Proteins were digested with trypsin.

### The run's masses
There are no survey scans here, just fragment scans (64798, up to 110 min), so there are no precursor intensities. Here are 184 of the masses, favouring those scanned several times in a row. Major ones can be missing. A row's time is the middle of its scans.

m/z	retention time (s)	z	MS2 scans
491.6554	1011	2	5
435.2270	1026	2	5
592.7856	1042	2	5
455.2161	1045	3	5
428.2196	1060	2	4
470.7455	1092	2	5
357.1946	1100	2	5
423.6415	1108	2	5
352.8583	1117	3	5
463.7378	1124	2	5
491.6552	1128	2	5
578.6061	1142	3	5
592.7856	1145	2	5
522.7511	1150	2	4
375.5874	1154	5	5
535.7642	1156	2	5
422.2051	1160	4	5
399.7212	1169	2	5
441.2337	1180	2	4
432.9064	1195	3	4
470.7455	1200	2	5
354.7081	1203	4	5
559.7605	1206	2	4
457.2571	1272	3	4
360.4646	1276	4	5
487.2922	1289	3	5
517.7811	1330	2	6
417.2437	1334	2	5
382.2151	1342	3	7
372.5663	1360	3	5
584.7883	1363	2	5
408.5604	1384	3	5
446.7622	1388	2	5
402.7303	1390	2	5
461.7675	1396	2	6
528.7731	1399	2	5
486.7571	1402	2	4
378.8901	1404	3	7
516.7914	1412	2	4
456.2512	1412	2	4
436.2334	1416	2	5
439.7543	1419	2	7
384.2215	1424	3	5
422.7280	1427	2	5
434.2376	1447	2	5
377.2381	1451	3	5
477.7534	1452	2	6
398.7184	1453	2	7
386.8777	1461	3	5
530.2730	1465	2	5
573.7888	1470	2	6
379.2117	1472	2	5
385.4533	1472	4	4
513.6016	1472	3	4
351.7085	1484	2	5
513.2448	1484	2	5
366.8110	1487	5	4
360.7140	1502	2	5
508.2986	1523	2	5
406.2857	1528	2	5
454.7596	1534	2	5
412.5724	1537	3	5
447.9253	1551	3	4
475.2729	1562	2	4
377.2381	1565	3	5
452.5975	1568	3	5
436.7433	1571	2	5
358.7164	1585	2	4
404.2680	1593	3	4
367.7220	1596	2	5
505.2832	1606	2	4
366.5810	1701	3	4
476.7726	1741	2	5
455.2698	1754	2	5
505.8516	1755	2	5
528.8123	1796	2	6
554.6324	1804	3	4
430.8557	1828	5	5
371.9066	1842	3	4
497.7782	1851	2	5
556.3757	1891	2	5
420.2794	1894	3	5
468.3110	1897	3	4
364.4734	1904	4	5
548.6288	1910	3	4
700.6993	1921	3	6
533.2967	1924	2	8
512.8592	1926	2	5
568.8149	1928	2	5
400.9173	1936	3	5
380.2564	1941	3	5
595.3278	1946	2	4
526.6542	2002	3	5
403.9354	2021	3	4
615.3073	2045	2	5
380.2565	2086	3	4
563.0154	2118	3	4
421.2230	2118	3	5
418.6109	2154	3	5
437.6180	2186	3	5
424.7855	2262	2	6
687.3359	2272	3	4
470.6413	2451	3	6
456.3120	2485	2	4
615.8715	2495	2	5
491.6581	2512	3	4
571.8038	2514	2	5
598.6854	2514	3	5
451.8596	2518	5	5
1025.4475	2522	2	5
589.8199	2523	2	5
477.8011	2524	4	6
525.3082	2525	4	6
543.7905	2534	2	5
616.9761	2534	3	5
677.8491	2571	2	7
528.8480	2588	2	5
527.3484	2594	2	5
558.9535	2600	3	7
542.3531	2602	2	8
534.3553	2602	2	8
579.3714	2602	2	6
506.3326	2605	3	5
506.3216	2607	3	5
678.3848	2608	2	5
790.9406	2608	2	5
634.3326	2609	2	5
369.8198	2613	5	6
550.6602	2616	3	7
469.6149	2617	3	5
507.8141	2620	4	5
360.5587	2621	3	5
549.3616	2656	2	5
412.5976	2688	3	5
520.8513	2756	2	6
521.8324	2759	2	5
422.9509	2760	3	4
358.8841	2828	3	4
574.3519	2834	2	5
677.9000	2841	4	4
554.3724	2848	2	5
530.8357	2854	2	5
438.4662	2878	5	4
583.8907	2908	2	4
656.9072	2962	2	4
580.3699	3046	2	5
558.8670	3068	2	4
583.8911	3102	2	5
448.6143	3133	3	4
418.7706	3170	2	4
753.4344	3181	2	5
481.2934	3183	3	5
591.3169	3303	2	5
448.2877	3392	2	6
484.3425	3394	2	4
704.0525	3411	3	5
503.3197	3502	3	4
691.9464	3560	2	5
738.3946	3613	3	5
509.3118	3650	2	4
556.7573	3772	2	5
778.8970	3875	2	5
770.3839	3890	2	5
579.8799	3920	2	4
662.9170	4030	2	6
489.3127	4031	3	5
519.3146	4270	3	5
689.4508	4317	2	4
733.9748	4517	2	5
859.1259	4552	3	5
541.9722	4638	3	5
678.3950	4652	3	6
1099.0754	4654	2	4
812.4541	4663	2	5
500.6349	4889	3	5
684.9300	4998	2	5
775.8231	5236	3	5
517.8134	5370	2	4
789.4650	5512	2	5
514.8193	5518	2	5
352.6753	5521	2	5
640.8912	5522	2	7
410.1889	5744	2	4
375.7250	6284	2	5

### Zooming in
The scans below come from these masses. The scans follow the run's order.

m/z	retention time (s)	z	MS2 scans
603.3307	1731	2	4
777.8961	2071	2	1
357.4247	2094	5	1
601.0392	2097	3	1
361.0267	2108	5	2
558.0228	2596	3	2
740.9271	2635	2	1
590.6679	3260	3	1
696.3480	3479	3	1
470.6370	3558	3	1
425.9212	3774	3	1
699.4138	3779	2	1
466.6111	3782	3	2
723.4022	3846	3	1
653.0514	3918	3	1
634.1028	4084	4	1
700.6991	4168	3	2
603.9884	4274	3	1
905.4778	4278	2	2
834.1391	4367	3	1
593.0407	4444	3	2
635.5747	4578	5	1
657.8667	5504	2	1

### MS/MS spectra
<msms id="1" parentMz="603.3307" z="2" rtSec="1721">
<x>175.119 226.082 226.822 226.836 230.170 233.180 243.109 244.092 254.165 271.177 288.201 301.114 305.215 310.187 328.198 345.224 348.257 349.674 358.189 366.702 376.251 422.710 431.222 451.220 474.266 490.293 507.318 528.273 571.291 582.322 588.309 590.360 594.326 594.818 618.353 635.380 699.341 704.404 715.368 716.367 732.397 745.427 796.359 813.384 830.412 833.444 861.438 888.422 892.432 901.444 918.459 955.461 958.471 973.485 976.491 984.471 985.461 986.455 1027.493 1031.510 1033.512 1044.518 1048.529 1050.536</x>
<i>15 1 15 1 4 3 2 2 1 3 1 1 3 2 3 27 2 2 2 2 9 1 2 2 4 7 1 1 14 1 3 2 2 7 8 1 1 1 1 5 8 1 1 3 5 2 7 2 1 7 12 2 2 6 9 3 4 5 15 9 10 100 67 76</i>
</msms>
Marked peaks: y1 (175.119), y2 (288.201), y3 (345.224), y4 (474.266), y5 (588.309), y6 (716.367), y7 (830.412), b1 (376.251), b2 (490.293), b3 (618.353), b4 (732.397), b5 (861.438), b6 (918.459), y2-NH3 (271.177), y3-NH3 (328.198), y6-NH3 (699.341), y7-NH3 (813.384), b4-NH3 (715.368), a1 (348.257), a3 (590.360), a4 (704.404), a5 (833.444), parent-H2O^2 (594.326), parent-NH3^2 (594.818), int. NEG (301.114), tag ion (305.215)
Candidate: (tmtpro)-ANQNEGLR
Certainty: secure, 99%
Could also be: nothing close

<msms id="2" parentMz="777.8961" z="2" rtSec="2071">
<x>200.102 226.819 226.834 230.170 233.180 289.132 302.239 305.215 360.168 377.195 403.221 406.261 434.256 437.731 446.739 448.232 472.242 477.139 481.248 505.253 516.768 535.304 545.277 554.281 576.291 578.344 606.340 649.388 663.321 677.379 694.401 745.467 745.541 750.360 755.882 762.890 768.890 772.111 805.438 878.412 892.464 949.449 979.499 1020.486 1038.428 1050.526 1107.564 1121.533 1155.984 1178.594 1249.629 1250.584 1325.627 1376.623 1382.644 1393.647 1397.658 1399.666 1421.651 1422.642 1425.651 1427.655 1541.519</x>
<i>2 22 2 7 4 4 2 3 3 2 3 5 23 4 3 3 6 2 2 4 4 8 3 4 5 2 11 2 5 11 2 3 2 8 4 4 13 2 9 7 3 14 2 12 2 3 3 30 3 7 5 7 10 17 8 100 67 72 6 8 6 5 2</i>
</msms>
Marked peaks: y3 (377.195), y4 (448.232), y5 (505.253), y6 (576.291), y7 (663.321), y8 (750.360), y9 (878.412), y10 (949.449), y11 (1020.486), y12 (1121.533), b1 (434.256), b2 (535.304), b3 (606.340), b4 (677.379), b5 (805.438), b6 (892.464), b7 (979.499), b9 (1107.564), b10 (1178.594), b11 (1249.629), y2-NH3 (289.132), y3-NH3 (360.168), a1 (406.261), a3 (578.344), parent-H2O^2 (768.890), int. AGA (200.102), tag ion (305.215)
Candidate: (tmtpro)-ETAAQSSAGAAMR
Certainty: secure, 99%
Could also be: nothing close

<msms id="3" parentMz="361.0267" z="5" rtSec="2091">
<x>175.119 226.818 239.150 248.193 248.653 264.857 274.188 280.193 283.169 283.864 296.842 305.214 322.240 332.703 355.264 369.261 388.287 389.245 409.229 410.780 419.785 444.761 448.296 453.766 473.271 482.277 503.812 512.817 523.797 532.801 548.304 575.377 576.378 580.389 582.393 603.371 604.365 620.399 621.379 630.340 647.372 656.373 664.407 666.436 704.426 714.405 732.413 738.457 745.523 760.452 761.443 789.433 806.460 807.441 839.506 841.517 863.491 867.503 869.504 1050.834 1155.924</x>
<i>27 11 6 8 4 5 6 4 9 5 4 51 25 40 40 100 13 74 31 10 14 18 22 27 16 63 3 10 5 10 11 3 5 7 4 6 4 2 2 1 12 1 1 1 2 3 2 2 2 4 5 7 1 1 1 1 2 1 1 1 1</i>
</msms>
Marked peaks: y1 (175.119), y3 (409.229), y4^2 (283.169), y5^2 (332.703), y6^2 (389.245), y7^2 (453.766), y8^2 (482.277), y9^2 (532.801), b1^2 (369.261), b2^2 (419.785), b3^2 (448.296), b4^2 (512.817), y4-NH3 (548.304), y5-NH3 (647.372), y6-NH3 (760.452), y7-H2O^2 (444.761), y8-H2O^2 (473.271), y9-H2O^2 (523.797), b2-H2O^2 (410.780), b4-H2O^2 (503.812), tag ion (305.214)
Candidate: (tmtpro)-K(tmtpro)TGELVRPHR
Certainty: secure, 99%
Could also be: nothing close

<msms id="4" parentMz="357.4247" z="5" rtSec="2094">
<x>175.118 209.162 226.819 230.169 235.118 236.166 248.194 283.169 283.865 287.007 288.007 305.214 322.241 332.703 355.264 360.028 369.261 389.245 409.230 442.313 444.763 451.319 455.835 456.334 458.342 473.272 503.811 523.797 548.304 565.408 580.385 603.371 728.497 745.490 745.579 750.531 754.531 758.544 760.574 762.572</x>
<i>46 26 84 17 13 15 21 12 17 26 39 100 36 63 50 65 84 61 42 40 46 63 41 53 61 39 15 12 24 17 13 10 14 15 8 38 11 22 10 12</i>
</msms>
Marked peaks: y1 (175.118), y3 (409.230), y4^2 (283.169), y5^2 (332.703), y6^2 (389.245), y9^2 (523.797), b1^2 (369.261), b4^2 (503.811), y4-NH3 (548.304), y7-H2O^2 (444.763), y8-H2O^2 (473.272), tag ion (305.214)
Candidate: (tmtpro)-K(tmtpro)T(-h2o)GELVRPHR
Certainty: uncertain, 45%
Could also be: (tmtpro)-K(tmtpro)TGE(-h2o)LVRPHR, uncertain, 45%

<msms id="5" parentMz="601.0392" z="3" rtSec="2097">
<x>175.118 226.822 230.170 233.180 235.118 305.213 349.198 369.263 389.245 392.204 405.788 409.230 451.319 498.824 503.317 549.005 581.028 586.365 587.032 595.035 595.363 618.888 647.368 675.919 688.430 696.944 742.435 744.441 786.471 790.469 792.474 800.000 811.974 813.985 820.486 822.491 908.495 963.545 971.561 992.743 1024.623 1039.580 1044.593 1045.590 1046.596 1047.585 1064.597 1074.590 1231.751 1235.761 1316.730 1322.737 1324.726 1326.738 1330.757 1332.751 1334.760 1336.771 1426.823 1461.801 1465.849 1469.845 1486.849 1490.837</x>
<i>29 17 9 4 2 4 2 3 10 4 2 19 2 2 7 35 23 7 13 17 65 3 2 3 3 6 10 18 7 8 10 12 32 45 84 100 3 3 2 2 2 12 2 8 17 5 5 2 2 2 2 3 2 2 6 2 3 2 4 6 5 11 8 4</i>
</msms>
Same neutral mass as scan 3, in a different charge state and at about the same time. Shared peaks include that scan's b1^2, y1, y3 and y6^2.
Marked peaks: y1 (175.118), y3 (409.230), y6^2 (389.245), y8 (963.545), y9 (1064.597), b1^2 (369.263), b4 (1024.623), b6^2 (618.888), b7^2 (696.944), y3-NH3 (392.204), y5-NH3 (647.368), y9-H2O (1046.596), b7-NH3^2 (688.430), parent-H2O^3 (595.035), parent-NH3^3 (595.363), tag ion (305.213)
Candidate: (tmtpro)-K(tmtpro)TGELVRPHR
Certainty: secure, 99%
Could also be: nothing close

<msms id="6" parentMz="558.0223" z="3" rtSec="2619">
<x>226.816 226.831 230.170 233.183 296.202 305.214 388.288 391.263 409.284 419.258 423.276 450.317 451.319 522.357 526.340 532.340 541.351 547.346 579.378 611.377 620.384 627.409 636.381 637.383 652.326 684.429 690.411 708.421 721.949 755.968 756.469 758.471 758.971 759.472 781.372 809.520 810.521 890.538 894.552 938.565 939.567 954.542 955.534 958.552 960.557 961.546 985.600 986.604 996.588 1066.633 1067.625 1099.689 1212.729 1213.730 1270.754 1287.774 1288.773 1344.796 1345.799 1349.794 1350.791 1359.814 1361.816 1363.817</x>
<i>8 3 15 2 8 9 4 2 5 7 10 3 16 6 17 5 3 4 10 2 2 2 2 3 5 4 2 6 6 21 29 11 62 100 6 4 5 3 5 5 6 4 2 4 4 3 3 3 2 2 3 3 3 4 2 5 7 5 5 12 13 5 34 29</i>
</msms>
Marked peaks: y1 (451.319), y2 (522.357), y3 (579.378), y4 (708.421), y6^2 (627.409), b1 (419.258), b2 (532.340), b4^2 (547.346), b6^2 (611.377), y4-H2O (690.411), a1 (391.263), tag ion (305.214)
Candidate: (tmtpro)-NLK(tmtpro)EGAK(tmtpro)
Certainty: probable, 90%
Could also be: nothing close

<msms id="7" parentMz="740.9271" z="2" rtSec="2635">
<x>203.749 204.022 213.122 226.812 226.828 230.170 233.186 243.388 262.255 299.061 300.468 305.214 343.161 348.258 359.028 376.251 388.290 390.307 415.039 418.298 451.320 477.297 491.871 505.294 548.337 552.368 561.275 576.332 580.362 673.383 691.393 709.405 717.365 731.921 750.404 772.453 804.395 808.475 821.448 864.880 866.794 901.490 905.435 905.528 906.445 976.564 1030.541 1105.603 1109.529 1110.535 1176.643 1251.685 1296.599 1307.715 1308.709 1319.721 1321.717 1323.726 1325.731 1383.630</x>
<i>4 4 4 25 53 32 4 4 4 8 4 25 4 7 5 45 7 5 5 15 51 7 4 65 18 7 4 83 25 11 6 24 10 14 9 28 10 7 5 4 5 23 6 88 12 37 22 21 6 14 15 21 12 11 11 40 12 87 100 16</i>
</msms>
Marked peaks: y1 (451.320), y2 (580.362), y3 (709.405), y4 (808.475), y5 (905.528), y6 (976.564), y7 (1105.603), b1 (376.251), b2 (505.294), b3 (576.332), b4 (673.383), b5 (772.453), b6 (901.490), b7 (1030.541), y3-H2O (691.393), a1 (348.258), a2 (477.297), a3 (548.337), parent-H2O^2 (731.921), tag ion (305.214)
Candidate: (tmtpro)-AEAPVEEK(tmtpro)
Certainty: secure, 99%
Could also be: nothing close

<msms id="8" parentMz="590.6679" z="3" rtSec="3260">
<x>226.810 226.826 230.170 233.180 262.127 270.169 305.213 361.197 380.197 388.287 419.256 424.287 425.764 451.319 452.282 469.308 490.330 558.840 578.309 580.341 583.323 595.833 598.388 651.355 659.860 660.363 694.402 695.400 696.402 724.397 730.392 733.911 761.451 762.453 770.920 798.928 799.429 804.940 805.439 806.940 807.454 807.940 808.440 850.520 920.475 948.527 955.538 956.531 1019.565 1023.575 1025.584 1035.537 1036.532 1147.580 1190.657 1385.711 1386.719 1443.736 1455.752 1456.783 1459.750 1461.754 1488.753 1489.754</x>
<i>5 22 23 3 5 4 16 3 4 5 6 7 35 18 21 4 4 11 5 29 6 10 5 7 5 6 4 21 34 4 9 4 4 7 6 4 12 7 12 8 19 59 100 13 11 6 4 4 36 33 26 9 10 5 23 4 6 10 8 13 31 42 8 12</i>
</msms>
Marked peaks: y2 (361.197), y4 (850.520), y4^2 (425.764), y7 (1190.657), y7^2 (595.833), y8^2 (659.860), b1 (452.282), b2 (580.341), b5 (920.475), y5-NH3 (948.527), y8-NH3^2 (651.355), b3-NH3 (660.363), b7-H2O^2 (696.402), a1 (424.287), tag ion (305.213)
Candidate: (tmtpro)-FQPQDGK(tmtpro)WR
Certainty: secure, 99%
Could also be: nothing close

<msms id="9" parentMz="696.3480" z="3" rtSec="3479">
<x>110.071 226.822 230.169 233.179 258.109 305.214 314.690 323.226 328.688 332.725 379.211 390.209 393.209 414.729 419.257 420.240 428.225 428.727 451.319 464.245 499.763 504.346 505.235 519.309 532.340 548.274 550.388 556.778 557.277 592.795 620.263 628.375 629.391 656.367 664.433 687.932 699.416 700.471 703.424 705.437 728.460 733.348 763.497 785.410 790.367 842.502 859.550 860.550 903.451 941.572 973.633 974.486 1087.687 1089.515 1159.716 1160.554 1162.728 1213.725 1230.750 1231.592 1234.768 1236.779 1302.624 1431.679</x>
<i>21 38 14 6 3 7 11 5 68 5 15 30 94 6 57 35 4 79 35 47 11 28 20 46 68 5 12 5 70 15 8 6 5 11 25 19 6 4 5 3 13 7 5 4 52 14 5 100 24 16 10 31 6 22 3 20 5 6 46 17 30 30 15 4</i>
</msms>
Marked peaks: y3 (390.209), y4 (505.235), y5 (620.263), y6 (733.348), y7 (790.367), y8 (903.451), y9 (974.486), y10 (1089.515), y11 (1160.554), y12 (1231.592), y13 (1302.624), y14 (1431.679), b1 (420.240), b2 (519.309), b3 (656.367), b3^2 (328.688), b4 (785.410), b4^2 (393.209), b5^2 (428.727), b6^2 (464.245), b7^2 (499.763), b8^2 (557.277), b9^2 (592.795), b8-H2O^2 (548.274), a3 (628.375), int. AAD (258.109), imm. H (110.071), tag ion (305.214)
Candidate: (tmtpro)-DVHEAAADALGLDDSQR
Certainty: secure, 99%
Could also be: nothing close
Likely interfering peptide: (tmtpro)-NIPVNVK(tmtpro) (2+, m/z 696.45): y1 (451.319), b2 (532.340), y2 (550.388), b3 (629.391), y3 (664.433), b4 (728.460), y4 (763.497), b5 (842.502), y5 (860.550), b6 (941.572), y6 (973.633)

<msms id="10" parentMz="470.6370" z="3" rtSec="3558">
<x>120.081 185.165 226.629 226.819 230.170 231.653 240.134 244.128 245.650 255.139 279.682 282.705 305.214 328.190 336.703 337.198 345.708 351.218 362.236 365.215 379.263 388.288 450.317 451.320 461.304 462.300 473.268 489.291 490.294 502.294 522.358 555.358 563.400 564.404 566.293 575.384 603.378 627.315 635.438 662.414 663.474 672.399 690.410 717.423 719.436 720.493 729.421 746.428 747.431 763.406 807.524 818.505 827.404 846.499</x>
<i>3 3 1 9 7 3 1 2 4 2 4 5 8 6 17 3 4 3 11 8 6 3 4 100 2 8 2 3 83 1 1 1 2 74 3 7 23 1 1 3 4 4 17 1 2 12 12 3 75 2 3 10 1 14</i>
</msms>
Marked peaks: y1 (451.320), y2 (564.404), y2^2 (282.705), y3 (663.474), y4 (720.493), y5 (807.524), b1 (362.236), b2 (490.294), b3 (603.378), b4 (690.410), b5 (747.431), b6 (846.499), b2-NH3 (473.268), b4-H2O (672.399), b5-H2O (729.421), a2 (462.300), a3 (575.384), a4 (662.414), a5 (719.436), a6 (818.505), int. SGV (244.128), tag ion (305.214)
Candidate: (tmtpro)-GQLSGVIK(tmtpro)
Certainty: secure, 99%
Could also be: nothing close

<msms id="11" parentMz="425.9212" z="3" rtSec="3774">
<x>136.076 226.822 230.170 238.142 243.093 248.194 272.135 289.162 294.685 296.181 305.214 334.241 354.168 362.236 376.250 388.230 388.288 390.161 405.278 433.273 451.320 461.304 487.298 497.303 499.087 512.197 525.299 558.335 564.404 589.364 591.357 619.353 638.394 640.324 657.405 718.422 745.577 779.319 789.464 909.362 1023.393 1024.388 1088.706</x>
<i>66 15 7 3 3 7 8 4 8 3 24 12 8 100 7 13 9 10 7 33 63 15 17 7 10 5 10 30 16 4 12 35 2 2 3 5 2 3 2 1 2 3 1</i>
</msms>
Marked peaks: y2 (289.162), y3 (388.230), y4 (487.298), y5 (558.335), y6 (657.405), b1 (362.236), b2 (433.273), b3 (619.353), b4 (718.422), b5 (789.464), y2-NH3 (272.135), a1 (334.241), a2 (405.278), a3 (591.357), tag ion (305.214)
Candidate: (tmtpro)-GAWVAVVNR
Certainty: secure, 99%
Could also be: nothing close

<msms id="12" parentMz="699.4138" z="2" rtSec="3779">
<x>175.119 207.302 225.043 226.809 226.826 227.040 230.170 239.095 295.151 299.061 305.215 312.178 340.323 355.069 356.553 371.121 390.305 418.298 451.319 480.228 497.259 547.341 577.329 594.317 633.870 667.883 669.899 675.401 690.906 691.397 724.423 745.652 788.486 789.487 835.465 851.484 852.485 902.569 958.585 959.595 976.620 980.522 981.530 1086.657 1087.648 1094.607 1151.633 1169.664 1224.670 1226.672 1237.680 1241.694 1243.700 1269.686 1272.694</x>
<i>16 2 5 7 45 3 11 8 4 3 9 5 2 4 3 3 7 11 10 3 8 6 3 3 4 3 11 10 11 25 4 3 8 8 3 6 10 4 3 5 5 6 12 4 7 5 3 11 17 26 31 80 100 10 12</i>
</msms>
Marked peaks: y1 (175.119), y2 (312.178), y4 (497.259), y7 (851.484), y8 (980.522), b1 (418.298), b2 (547.341), b3 (675.401), b4 (788.486), b6 (958.585), b7 (1086.657), y2-NH3 (295.151), y4-NH3 (480.228), a1 (390.305), parent-NH3^2 (690.906), tag ion (305.215)
Candidate: (tmtpro)-LEQILGQHR
Certainty: secure, 99%
Could also be: nothing close

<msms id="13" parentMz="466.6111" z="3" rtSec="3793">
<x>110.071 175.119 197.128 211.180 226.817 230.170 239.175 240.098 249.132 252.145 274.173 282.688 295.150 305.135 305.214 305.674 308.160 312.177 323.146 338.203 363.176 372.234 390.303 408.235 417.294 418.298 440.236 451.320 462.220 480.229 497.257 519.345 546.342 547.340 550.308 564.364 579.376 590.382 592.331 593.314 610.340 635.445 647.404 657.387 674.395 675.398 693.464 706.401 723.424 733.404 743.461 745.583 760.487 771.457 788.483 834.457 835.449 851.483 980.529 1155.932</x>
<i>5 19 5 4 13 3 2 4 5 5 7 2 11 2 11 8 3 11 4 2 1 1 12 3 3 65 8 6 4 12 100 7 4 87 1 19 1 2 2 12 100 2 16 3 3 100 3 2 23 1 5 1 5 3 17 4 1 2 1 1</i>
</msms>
Same neutral mass as scan 12, at another charge and at about the same time. Shared peaks include scan 12's b2, b3, b4, y1, y2, y4, y7 and y8.
Marked peaks: y1 (175.119), y2 (312.177), y3 (440.236), y4 (497.257), y4^2 (249.132), y5 (610.340), y5^2 (305.674), y6 (723.424), y7 (851.483), y8 (980.529), b1 (418.298), b2 (547.340), b3 (675.398), b4 (788.483), y2-NH3 (295.150), y4-NH3 (480.229), y5-NH3 (593.314), y6-NH3 (706.401), y7-NH3 (834.457), b3-H2O (657.387), b4-NH3 (771.457), a1 (390.303), a2 (519.345), a3 (647.404), a4 (760.487), int. GQH (323.146), imm. H (110.071), tag ion (305.214)
Candidate: (tmtpro)-LEQILGQHR
Certainty: secure, 99%
Could also be: nothing close

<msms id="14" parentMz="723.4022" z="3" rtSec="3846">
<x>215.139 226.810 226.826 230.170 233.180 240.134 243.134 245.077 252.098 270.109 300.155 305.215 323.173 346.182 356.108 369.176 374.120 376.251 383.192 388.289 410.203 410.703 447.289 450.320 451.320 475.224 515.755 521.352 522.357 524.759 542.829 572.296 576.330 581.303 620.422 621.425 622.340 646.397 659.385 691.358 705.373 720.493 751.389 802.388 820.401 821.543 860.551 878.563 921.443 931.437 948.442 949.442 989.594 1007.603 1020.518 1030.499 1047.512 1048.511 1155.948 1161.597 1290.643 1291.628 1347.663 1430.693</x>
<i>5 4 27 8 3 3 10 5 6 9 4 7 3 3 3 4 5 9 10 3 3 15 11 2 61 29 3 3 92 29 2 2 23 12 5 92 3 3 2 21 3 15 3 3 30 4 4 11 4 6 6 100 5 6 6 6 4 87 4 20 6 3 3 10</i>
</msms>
Marked peaks: y1 (451.320), y2 (522.357), y3 (621.425), y4 (720.493), y5 (821.543), y6 (878.563), y7 (1007.603), b1 (376.251), b2 (447.289), b3 (576.330), b4 (691.358), b5 (820.401), b6 (949.442), b7 (1048.511), b8 (1161.597), b9 (1290.643), b10 (1347.663), y6-H2O (860.551), y7-H2O (989.594), b5-H2O (802.388), b6-H2O (931.437), b7-H2O (1030.499), b11-H2O (1430.693), a6 (921.443), a7 (1020.518), int. IE-CO (215.139), int. IE (243.134), int. EN(deam) (245.077), int. IEG (300.155), int. EN(deam)E-H2O (356.108), int. EN(deam)E (374.120), tag ion (305.215)
Candidate: (tmtpro)-AAEN(deam)EEVIEGTVVAK(tmtpro)
Certainty: secure, 99%
Could also be: nothing close

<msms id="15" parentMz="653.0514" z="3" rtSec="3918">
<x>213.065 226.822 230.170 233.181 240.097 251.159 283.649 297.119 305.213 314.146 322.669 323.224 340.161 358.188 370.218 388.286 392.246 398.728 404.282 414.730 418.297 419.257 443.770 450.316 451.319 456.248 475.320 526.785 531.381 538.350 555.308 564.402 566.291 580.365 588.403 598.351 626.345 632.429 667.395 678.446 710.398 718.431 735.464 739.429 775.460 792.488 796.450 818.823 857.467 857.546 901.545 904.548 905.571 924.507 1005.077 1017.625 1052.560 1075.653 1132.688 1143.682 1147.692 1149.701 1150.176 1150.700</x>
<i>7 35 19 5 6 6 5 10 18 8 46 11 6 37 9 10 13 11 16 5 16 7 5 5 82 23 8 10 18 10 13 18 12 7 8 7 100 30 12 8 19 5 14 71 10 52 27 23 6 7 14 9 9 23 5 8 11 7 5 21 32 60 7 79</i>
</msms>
Marked peaks: y1 (451.319), y2 (564.402), y3 (678.446), y4 (735.464), y5 (792.488), y6 (905.571), b1 (392.246), b2 (555.308), b3 (626.345), b4 (739.429), b5 (796.450), b6 (924.507), b7 (1052.560), y5-NH3 (775.460), a3 (598.351), int. GQQ (314.146), tag ion (305.213)
Candidate: (tmtpro)-SYAIGQQIGGNLK(tmtpro)
Certainty: secure, 99%
Could also be: nothing close

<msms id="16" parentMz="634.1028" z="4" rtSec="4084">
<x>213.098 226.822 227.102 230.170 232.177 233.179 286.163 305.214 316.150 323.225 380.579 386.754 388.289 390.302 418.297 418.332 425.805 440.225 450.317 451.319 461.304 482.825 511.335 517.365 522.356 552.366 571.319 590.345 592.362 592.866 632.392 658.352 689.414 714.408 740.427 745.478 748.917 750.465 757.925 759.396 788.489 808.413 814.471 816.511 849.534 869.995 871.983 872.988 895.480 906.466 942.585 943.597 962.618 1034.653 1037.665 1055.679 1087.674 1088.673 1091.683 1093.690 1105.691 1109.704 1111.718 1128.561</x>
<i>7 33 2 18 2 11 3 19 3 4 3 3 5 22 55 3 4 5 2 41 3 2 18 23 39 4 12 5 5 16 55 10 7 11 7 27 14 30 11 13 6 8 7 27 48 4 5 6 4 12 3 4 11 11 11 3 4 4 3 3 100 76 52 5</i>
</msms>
Marked peaks: y5 (571.319), y5^2 (286.163), y6 (658.352), y7 (759.396), y8 (906.466), b1 (418.297), b2^2 (425.805), b3^2 (482.825), b4^2 (511.335), b5^2 (592.866), b7^2 (714.408), b8^2 (757.925), b9^2 (814.471), b8-H2O^2 (748.917), a1 (390.302), int. DSL (316.150), tag ion (305.214)
Candidate: (tmtpro)-LK(tmtpro)NGYQDSLFTSPEVAR
Certainty: secure, 99%
Could also be: nothing close

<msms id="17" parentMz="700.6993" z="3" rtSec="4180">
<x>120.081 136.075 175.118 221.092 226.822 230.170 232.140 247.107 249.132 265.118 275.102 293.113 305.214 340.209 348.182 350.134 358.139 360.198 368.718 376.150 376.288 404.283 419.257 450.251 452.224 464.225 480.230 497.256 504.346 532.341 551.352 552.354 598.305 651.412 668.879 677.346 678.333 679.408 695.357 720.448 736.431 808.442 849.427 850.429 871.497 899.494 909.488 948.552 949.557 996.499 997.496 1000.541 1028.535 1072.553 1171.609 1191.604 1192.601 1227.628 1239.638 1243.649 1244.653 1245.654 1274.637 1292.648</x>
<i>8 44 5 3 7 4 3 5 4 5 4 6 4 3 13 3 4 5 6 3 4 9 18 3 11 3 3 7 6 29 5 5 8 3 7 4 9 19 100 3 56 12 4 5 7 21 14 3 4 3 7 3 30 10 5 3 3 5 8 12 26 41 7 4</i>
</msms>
Marked peaks: y1 (175.118), y2 (232.140), y3 (360.198), y4 (497.256), y4^2 (249.132), y5 (598.305), y6 (695.357), y6^2 (348.182), y7 (808.442), y8 (909.488), y9 (1072.553), b1 (419.257), b2 (532.341), b3 (679.408), b4 (736.431), b5 (899.494), b6 (1028.535), b7 (1191.604), b8 (1292.648), y4-NH3 (480.230), y6-H2O (677.346), y6-NH3 (678.333), b8-H2O (1274.637), a2 (504.346), a3 (651.412), a5 (871.497), a6 (1000.541), int. GY (221.092), int. YT-H2O (247.107), int. YT (265.118), int. YQ(deam) (293.113), int. GYQ(deam) (350.134), int. PTHQ (464.225), imm. F (120.081), imm. Y (136.075), tag ion (305.214), b7 13C (1192.601)
Candidate: (tmtpro)-NIFGYQ(deam)YTIPTHQGR
Certainty: secure, 99%
Could also be: nothing close

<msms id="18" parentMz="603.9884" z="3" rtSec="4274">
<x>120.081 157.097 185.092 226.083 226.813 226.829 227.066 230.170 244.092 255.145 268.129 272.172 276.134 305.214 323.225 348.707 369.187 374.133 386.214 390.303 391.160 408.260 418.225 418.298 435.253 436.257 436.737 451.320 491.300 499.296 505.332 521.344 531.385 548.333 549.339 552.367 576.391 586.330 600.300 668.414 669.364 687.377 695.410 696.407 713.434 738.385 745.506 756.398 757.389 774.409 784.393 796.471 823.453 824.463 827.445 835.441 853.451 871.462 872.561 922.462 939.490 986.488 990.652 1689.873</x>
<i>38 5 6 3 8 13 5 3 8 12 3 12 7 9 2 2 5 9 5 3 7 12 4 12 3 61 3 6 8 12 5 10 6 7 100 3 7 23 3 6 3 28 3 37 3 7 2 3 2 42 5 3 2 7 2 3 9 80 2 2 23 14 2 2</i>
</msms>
Marked peaks: y2 (272.172), y3 (386.214), y4 (499.296), y5 (586.330), y6 (687.377), y7 (774.409), y8 (871.462), y9 (986.488), b1 (436.257), b2 (549.339), b3 (696.407), b4 (824.463), b5 (939.490), y2-NH3 (255.145), y3-NH3 (369.187), y6-H2O (669.364), y7-H2O (756.398), y7-NH3 (757.389), y8-H2O (853.451), b5-NH3 (922.462), a1 (408.260), a2 (521.344), a3 (668.414), a4 (796.471), int. PS-CO (157.097), int. PS (185.092), int. QD (244.092), int. FQ (276.134), int. FQD (391.160), int. PSTSLN (600.300), imm. F (120.081), tag ion (305.214)
Candidate: (tmtpro)-MIFQDPSTSLNPR
Certainty: secure, 99%
Could also be: nothing close

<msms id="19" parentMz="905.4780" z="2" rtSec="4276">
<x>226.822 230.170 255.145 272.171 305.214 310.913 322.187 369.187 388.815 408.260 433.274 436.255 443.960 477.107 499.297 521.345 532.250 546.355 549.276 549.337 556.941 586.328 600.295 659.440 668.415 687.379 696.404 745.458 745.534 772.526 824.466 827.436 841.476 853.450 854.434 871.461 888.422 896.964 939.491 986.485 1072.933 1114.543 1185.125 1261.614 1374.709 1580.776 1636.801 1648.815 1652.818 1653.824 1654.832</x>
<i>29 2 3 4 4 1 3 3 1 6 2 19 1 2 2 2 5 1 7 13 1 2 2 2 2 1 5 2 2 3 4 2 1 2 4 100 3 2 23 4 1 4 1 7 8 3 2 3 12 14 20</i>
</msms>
The same neutral mass as scan 18, at another charge and at about the same time. The peaks in common include that scan's b4, b5, y2, y4, y5, y6, y8 and y9.
Marked peaks: y2 (272.171), y4 (499.297), y5 (586.328), y6 (687.379), y8 (871.461), y9 (986.485), y10 (1114.543), y11 (1261.614), y12 (1374.709), b1 (436.255), b2 (549.337), b3 (696.404), b4 (824.466), b5 (939.491), y2-NH3 (255.145), y3-NH3 (369.187), y8-H2O (853.450), y8-NH3 (854.434), a1 (408.260), a2 (521.345), a3 (668.415), parent-NH3^2 (896.964), int. PSTSLN (600.295), tag ion (305.214)
Candidate: (tmtpro)-MIFQDPSTSLNPR
Certainty: secure, 99%
Could also be: nothing close

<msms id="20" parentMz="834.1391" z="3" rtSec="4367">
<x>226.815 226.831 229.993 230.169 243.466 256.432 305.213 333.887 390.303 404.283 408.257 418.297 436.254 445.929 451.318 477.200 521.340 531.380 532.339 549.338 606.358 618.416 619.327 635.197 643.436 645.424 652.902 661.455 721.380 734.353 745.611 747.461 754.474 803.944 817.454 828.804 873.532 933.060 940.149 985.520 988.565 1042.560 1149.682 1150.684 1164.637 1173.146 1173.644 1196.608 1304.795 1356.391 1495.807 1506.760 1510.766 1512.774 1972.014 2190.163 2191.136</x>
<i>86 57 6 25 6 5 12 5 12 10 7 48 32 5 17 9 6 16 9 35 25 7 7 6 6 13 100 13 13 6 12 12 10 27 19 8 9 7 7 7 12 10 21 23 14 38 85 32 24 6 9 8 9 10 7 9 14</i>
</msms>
Marked peaks: y1 (451.318), y3 (661.455), y9 (1304.795), y9^2 (652.902), y15^2 (985.520), b1 (418.297), b2 (531.380), b3 (618.416), b4 (747.461), b8 (1196.608), a1 (390.303), tag ion (305.213)
Candidate: (tmtpro)-LLSENGYDPVYGARPLK(tmtpro)
Certainty: probable, 90%
Could also be: nothing close

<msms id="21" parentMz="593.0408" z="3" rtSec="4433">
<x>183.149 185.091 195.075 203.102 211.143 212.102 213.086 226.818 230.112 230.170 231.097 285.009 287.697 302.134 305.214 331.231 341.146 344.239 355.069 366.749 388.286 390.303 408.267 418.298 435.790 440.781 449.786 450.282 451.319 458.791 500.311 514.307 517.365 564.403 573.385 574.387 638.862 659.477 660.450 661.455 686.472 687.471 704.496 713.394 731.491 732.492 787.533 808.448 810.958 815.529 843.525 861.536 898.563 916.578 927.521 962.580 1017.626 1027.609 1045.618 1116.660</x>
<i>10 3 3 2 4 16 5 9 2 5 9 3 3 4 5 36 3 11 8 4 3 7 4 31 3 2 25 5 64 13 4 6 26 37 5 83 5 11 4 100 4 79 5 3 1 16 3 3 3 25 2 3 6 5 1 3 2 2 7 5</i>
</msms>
Marked peaks: y1 (451.319), y2 (564.403), y3 (661.455), y3^2 (331.231), y4 (732.492), y4^2 (366.749), y5 (861.536), y6 (962.580), b1 (418.298), b2 (517.365), b3 (574.387), b4 (687.471), b5 (815.529), b6 (916.578), b7 (1045.618), b8 (1116.660), y5-H2O (843.525), b6-H2O (898.563), b7-H2O (1027.609), a1 (390.303), a4 (659.477), a5 (787.533), a7 (1017.626), int. PL-CO (183.149), int. TE-CO (203.102), int. PL (211.143), int. QT-H2O (212.102), int. TE-H2O (213.086), int. QT (230.112), int. TE (231.097), int. TEA (302.134), tag ion (305.214)
Candidate: (tmtpro)-IVGLQTEAPLK(tmtpro)
Certainty: secure, 99%
Could also be: nothing close

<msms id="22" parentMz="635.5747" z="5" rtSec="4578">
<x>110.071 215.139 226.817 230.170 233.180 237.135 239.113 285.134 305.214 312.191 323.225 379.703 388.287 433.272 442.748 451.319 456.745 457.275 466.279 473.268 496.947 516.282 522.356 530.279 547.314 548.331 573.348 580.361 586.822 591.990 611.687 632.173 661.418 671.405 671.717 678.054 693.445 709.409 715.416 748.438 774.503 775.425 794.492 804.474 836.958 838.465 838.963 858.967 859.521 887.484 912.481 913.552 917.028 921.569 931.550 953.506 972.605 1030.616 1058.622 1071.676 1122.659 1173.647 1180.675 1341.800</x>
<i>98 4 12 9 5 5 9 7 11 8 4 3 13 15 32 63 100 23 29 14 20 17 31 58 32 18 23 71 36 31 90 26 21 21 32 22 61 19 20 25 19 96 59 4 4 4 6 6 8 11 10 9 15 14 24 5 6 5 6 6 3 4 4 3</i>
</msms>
Marked peaks: y1 (451.319), y2 (580.361), y3 (693.445), y4 (794.492), y5 (931.550), y5^2 (466.279), y6 (1030.616), y9 (1341.800), y9^2 (671.405), b1 (433.272), b2 (547.314), b4 (775.425), b5 (912.481), b5^2 (456.745), b6^2 (530.279), b7^2 (586.822), b9^2 (859.521), b9^3 (573.348), b10^2 (917.028), b10^3 (611.687), b13^3 (715.416), b14^3 (748.438), y5-H2O^2 (457.275), parent-NH3^5 (632.173), parent^3 (1058.622), int. TL (215.139), int. VH (237.135), int. HT (239.113), int. HF (285.134), int. PTL (312.191), int. K(tmtpro)D (548.331), int. IK(tmtpro)D (661.418), int. IIK(tmtpro)D (774.503), imm. H (110.071), tag ion (305.214)
Candidate: (tmtpro)-QNLDHFIIK(tmtpro)DPTLVHTLEK(tmtpro)
Certainty: secure, 99%
Could also be: nothing close

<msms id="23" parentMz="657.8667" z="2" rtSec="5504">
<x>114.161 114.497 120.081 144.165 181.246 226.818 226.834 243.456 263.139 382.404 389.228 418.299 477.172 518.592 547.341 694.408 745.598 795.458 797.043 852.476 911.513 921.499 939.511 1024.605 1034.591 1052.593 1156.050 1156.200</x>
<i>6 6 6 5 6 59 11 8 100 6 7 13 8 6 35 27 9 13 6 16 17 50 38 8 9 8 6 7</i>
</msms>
Marked peaks: y2 (263.139), b1 (418.299), b2 (547.341), b3 (694.408), b4 (795.458), b5 (852.476), b6 (939.511), b7 (1052.593), b6-H2O (921.499), b7-H2O (1034.591), a6 (911.513), a7 (1024.605), imm. F (120.081)
Candidate: (tmtpro)-LEFTGSLPF
Certainty: secure, 99%
Could also be: nothing close

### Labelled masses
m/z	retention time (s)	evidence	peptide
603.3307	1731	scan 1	(tmtpro)-ANQNEGLR
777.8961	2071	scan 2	(tmtpro)-ETAAQSSAGAAMR
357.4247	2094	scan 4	(tmtpro)-K(tmtpro)T(-h2o)GELVRPHR (site uncertain)
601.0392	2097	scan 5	(tmtpro)-K(tmtpro)TGELVRPHR
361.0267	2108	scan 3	(tmtpro)-K(tmtpro)TGELVRPHR
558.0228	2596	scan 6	(tmtpro)-NLK(tmtpro)EGAK(tmtpro)
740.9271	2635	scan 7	(tmtpro)-AEAPVEEK(tmtpro)
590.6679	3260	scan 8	(tmtpro)-FQPQDGK(tmtpro)WR
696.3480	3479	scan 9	(tmtpro)-DVHEAAADALGLDDSQR
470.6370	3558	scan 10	(tmtpro)-GQLSGVIK(tmtpro)
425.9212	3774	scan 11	(tmtpro)-GAWVAVVNR
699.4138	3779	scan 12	(tmtpro)-LEQILGQHR
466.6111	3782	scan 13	(tmtpro)-LEQILGQHR
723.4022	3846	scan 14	(tmtpro)-AAEN(deam)EEVIEGTVVAK(tmtpro)
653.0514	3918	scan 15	(tmtpro)-SYAIGQQIGGNLK(tmtpro)
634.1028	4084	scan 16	(tmtpro)-LK(tmtpro)NGYQDSLFTSPEVAR
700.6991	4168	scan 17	(tmtpro)-NIFGYQ(deam)YTIPTHQGR
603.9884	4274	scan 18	(tmtpro)-MIFQDPSTSLNPR
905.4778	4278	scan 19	(tmtpro)-MIFQDPSTSLNPR
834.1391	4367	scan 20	(tmtpro)-LLSENGYDPVYGARPLK(tmtpro)
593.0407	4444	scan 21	(tmtpro)-IVGLQTEAPLK(tmtpro)
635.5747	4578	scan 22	(tmtpro)-QNLDHFIIK(tmtpro)DPTLVHTLEK(tmtpro)
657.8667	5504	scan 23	(tmtpro)-LEFTGSLPF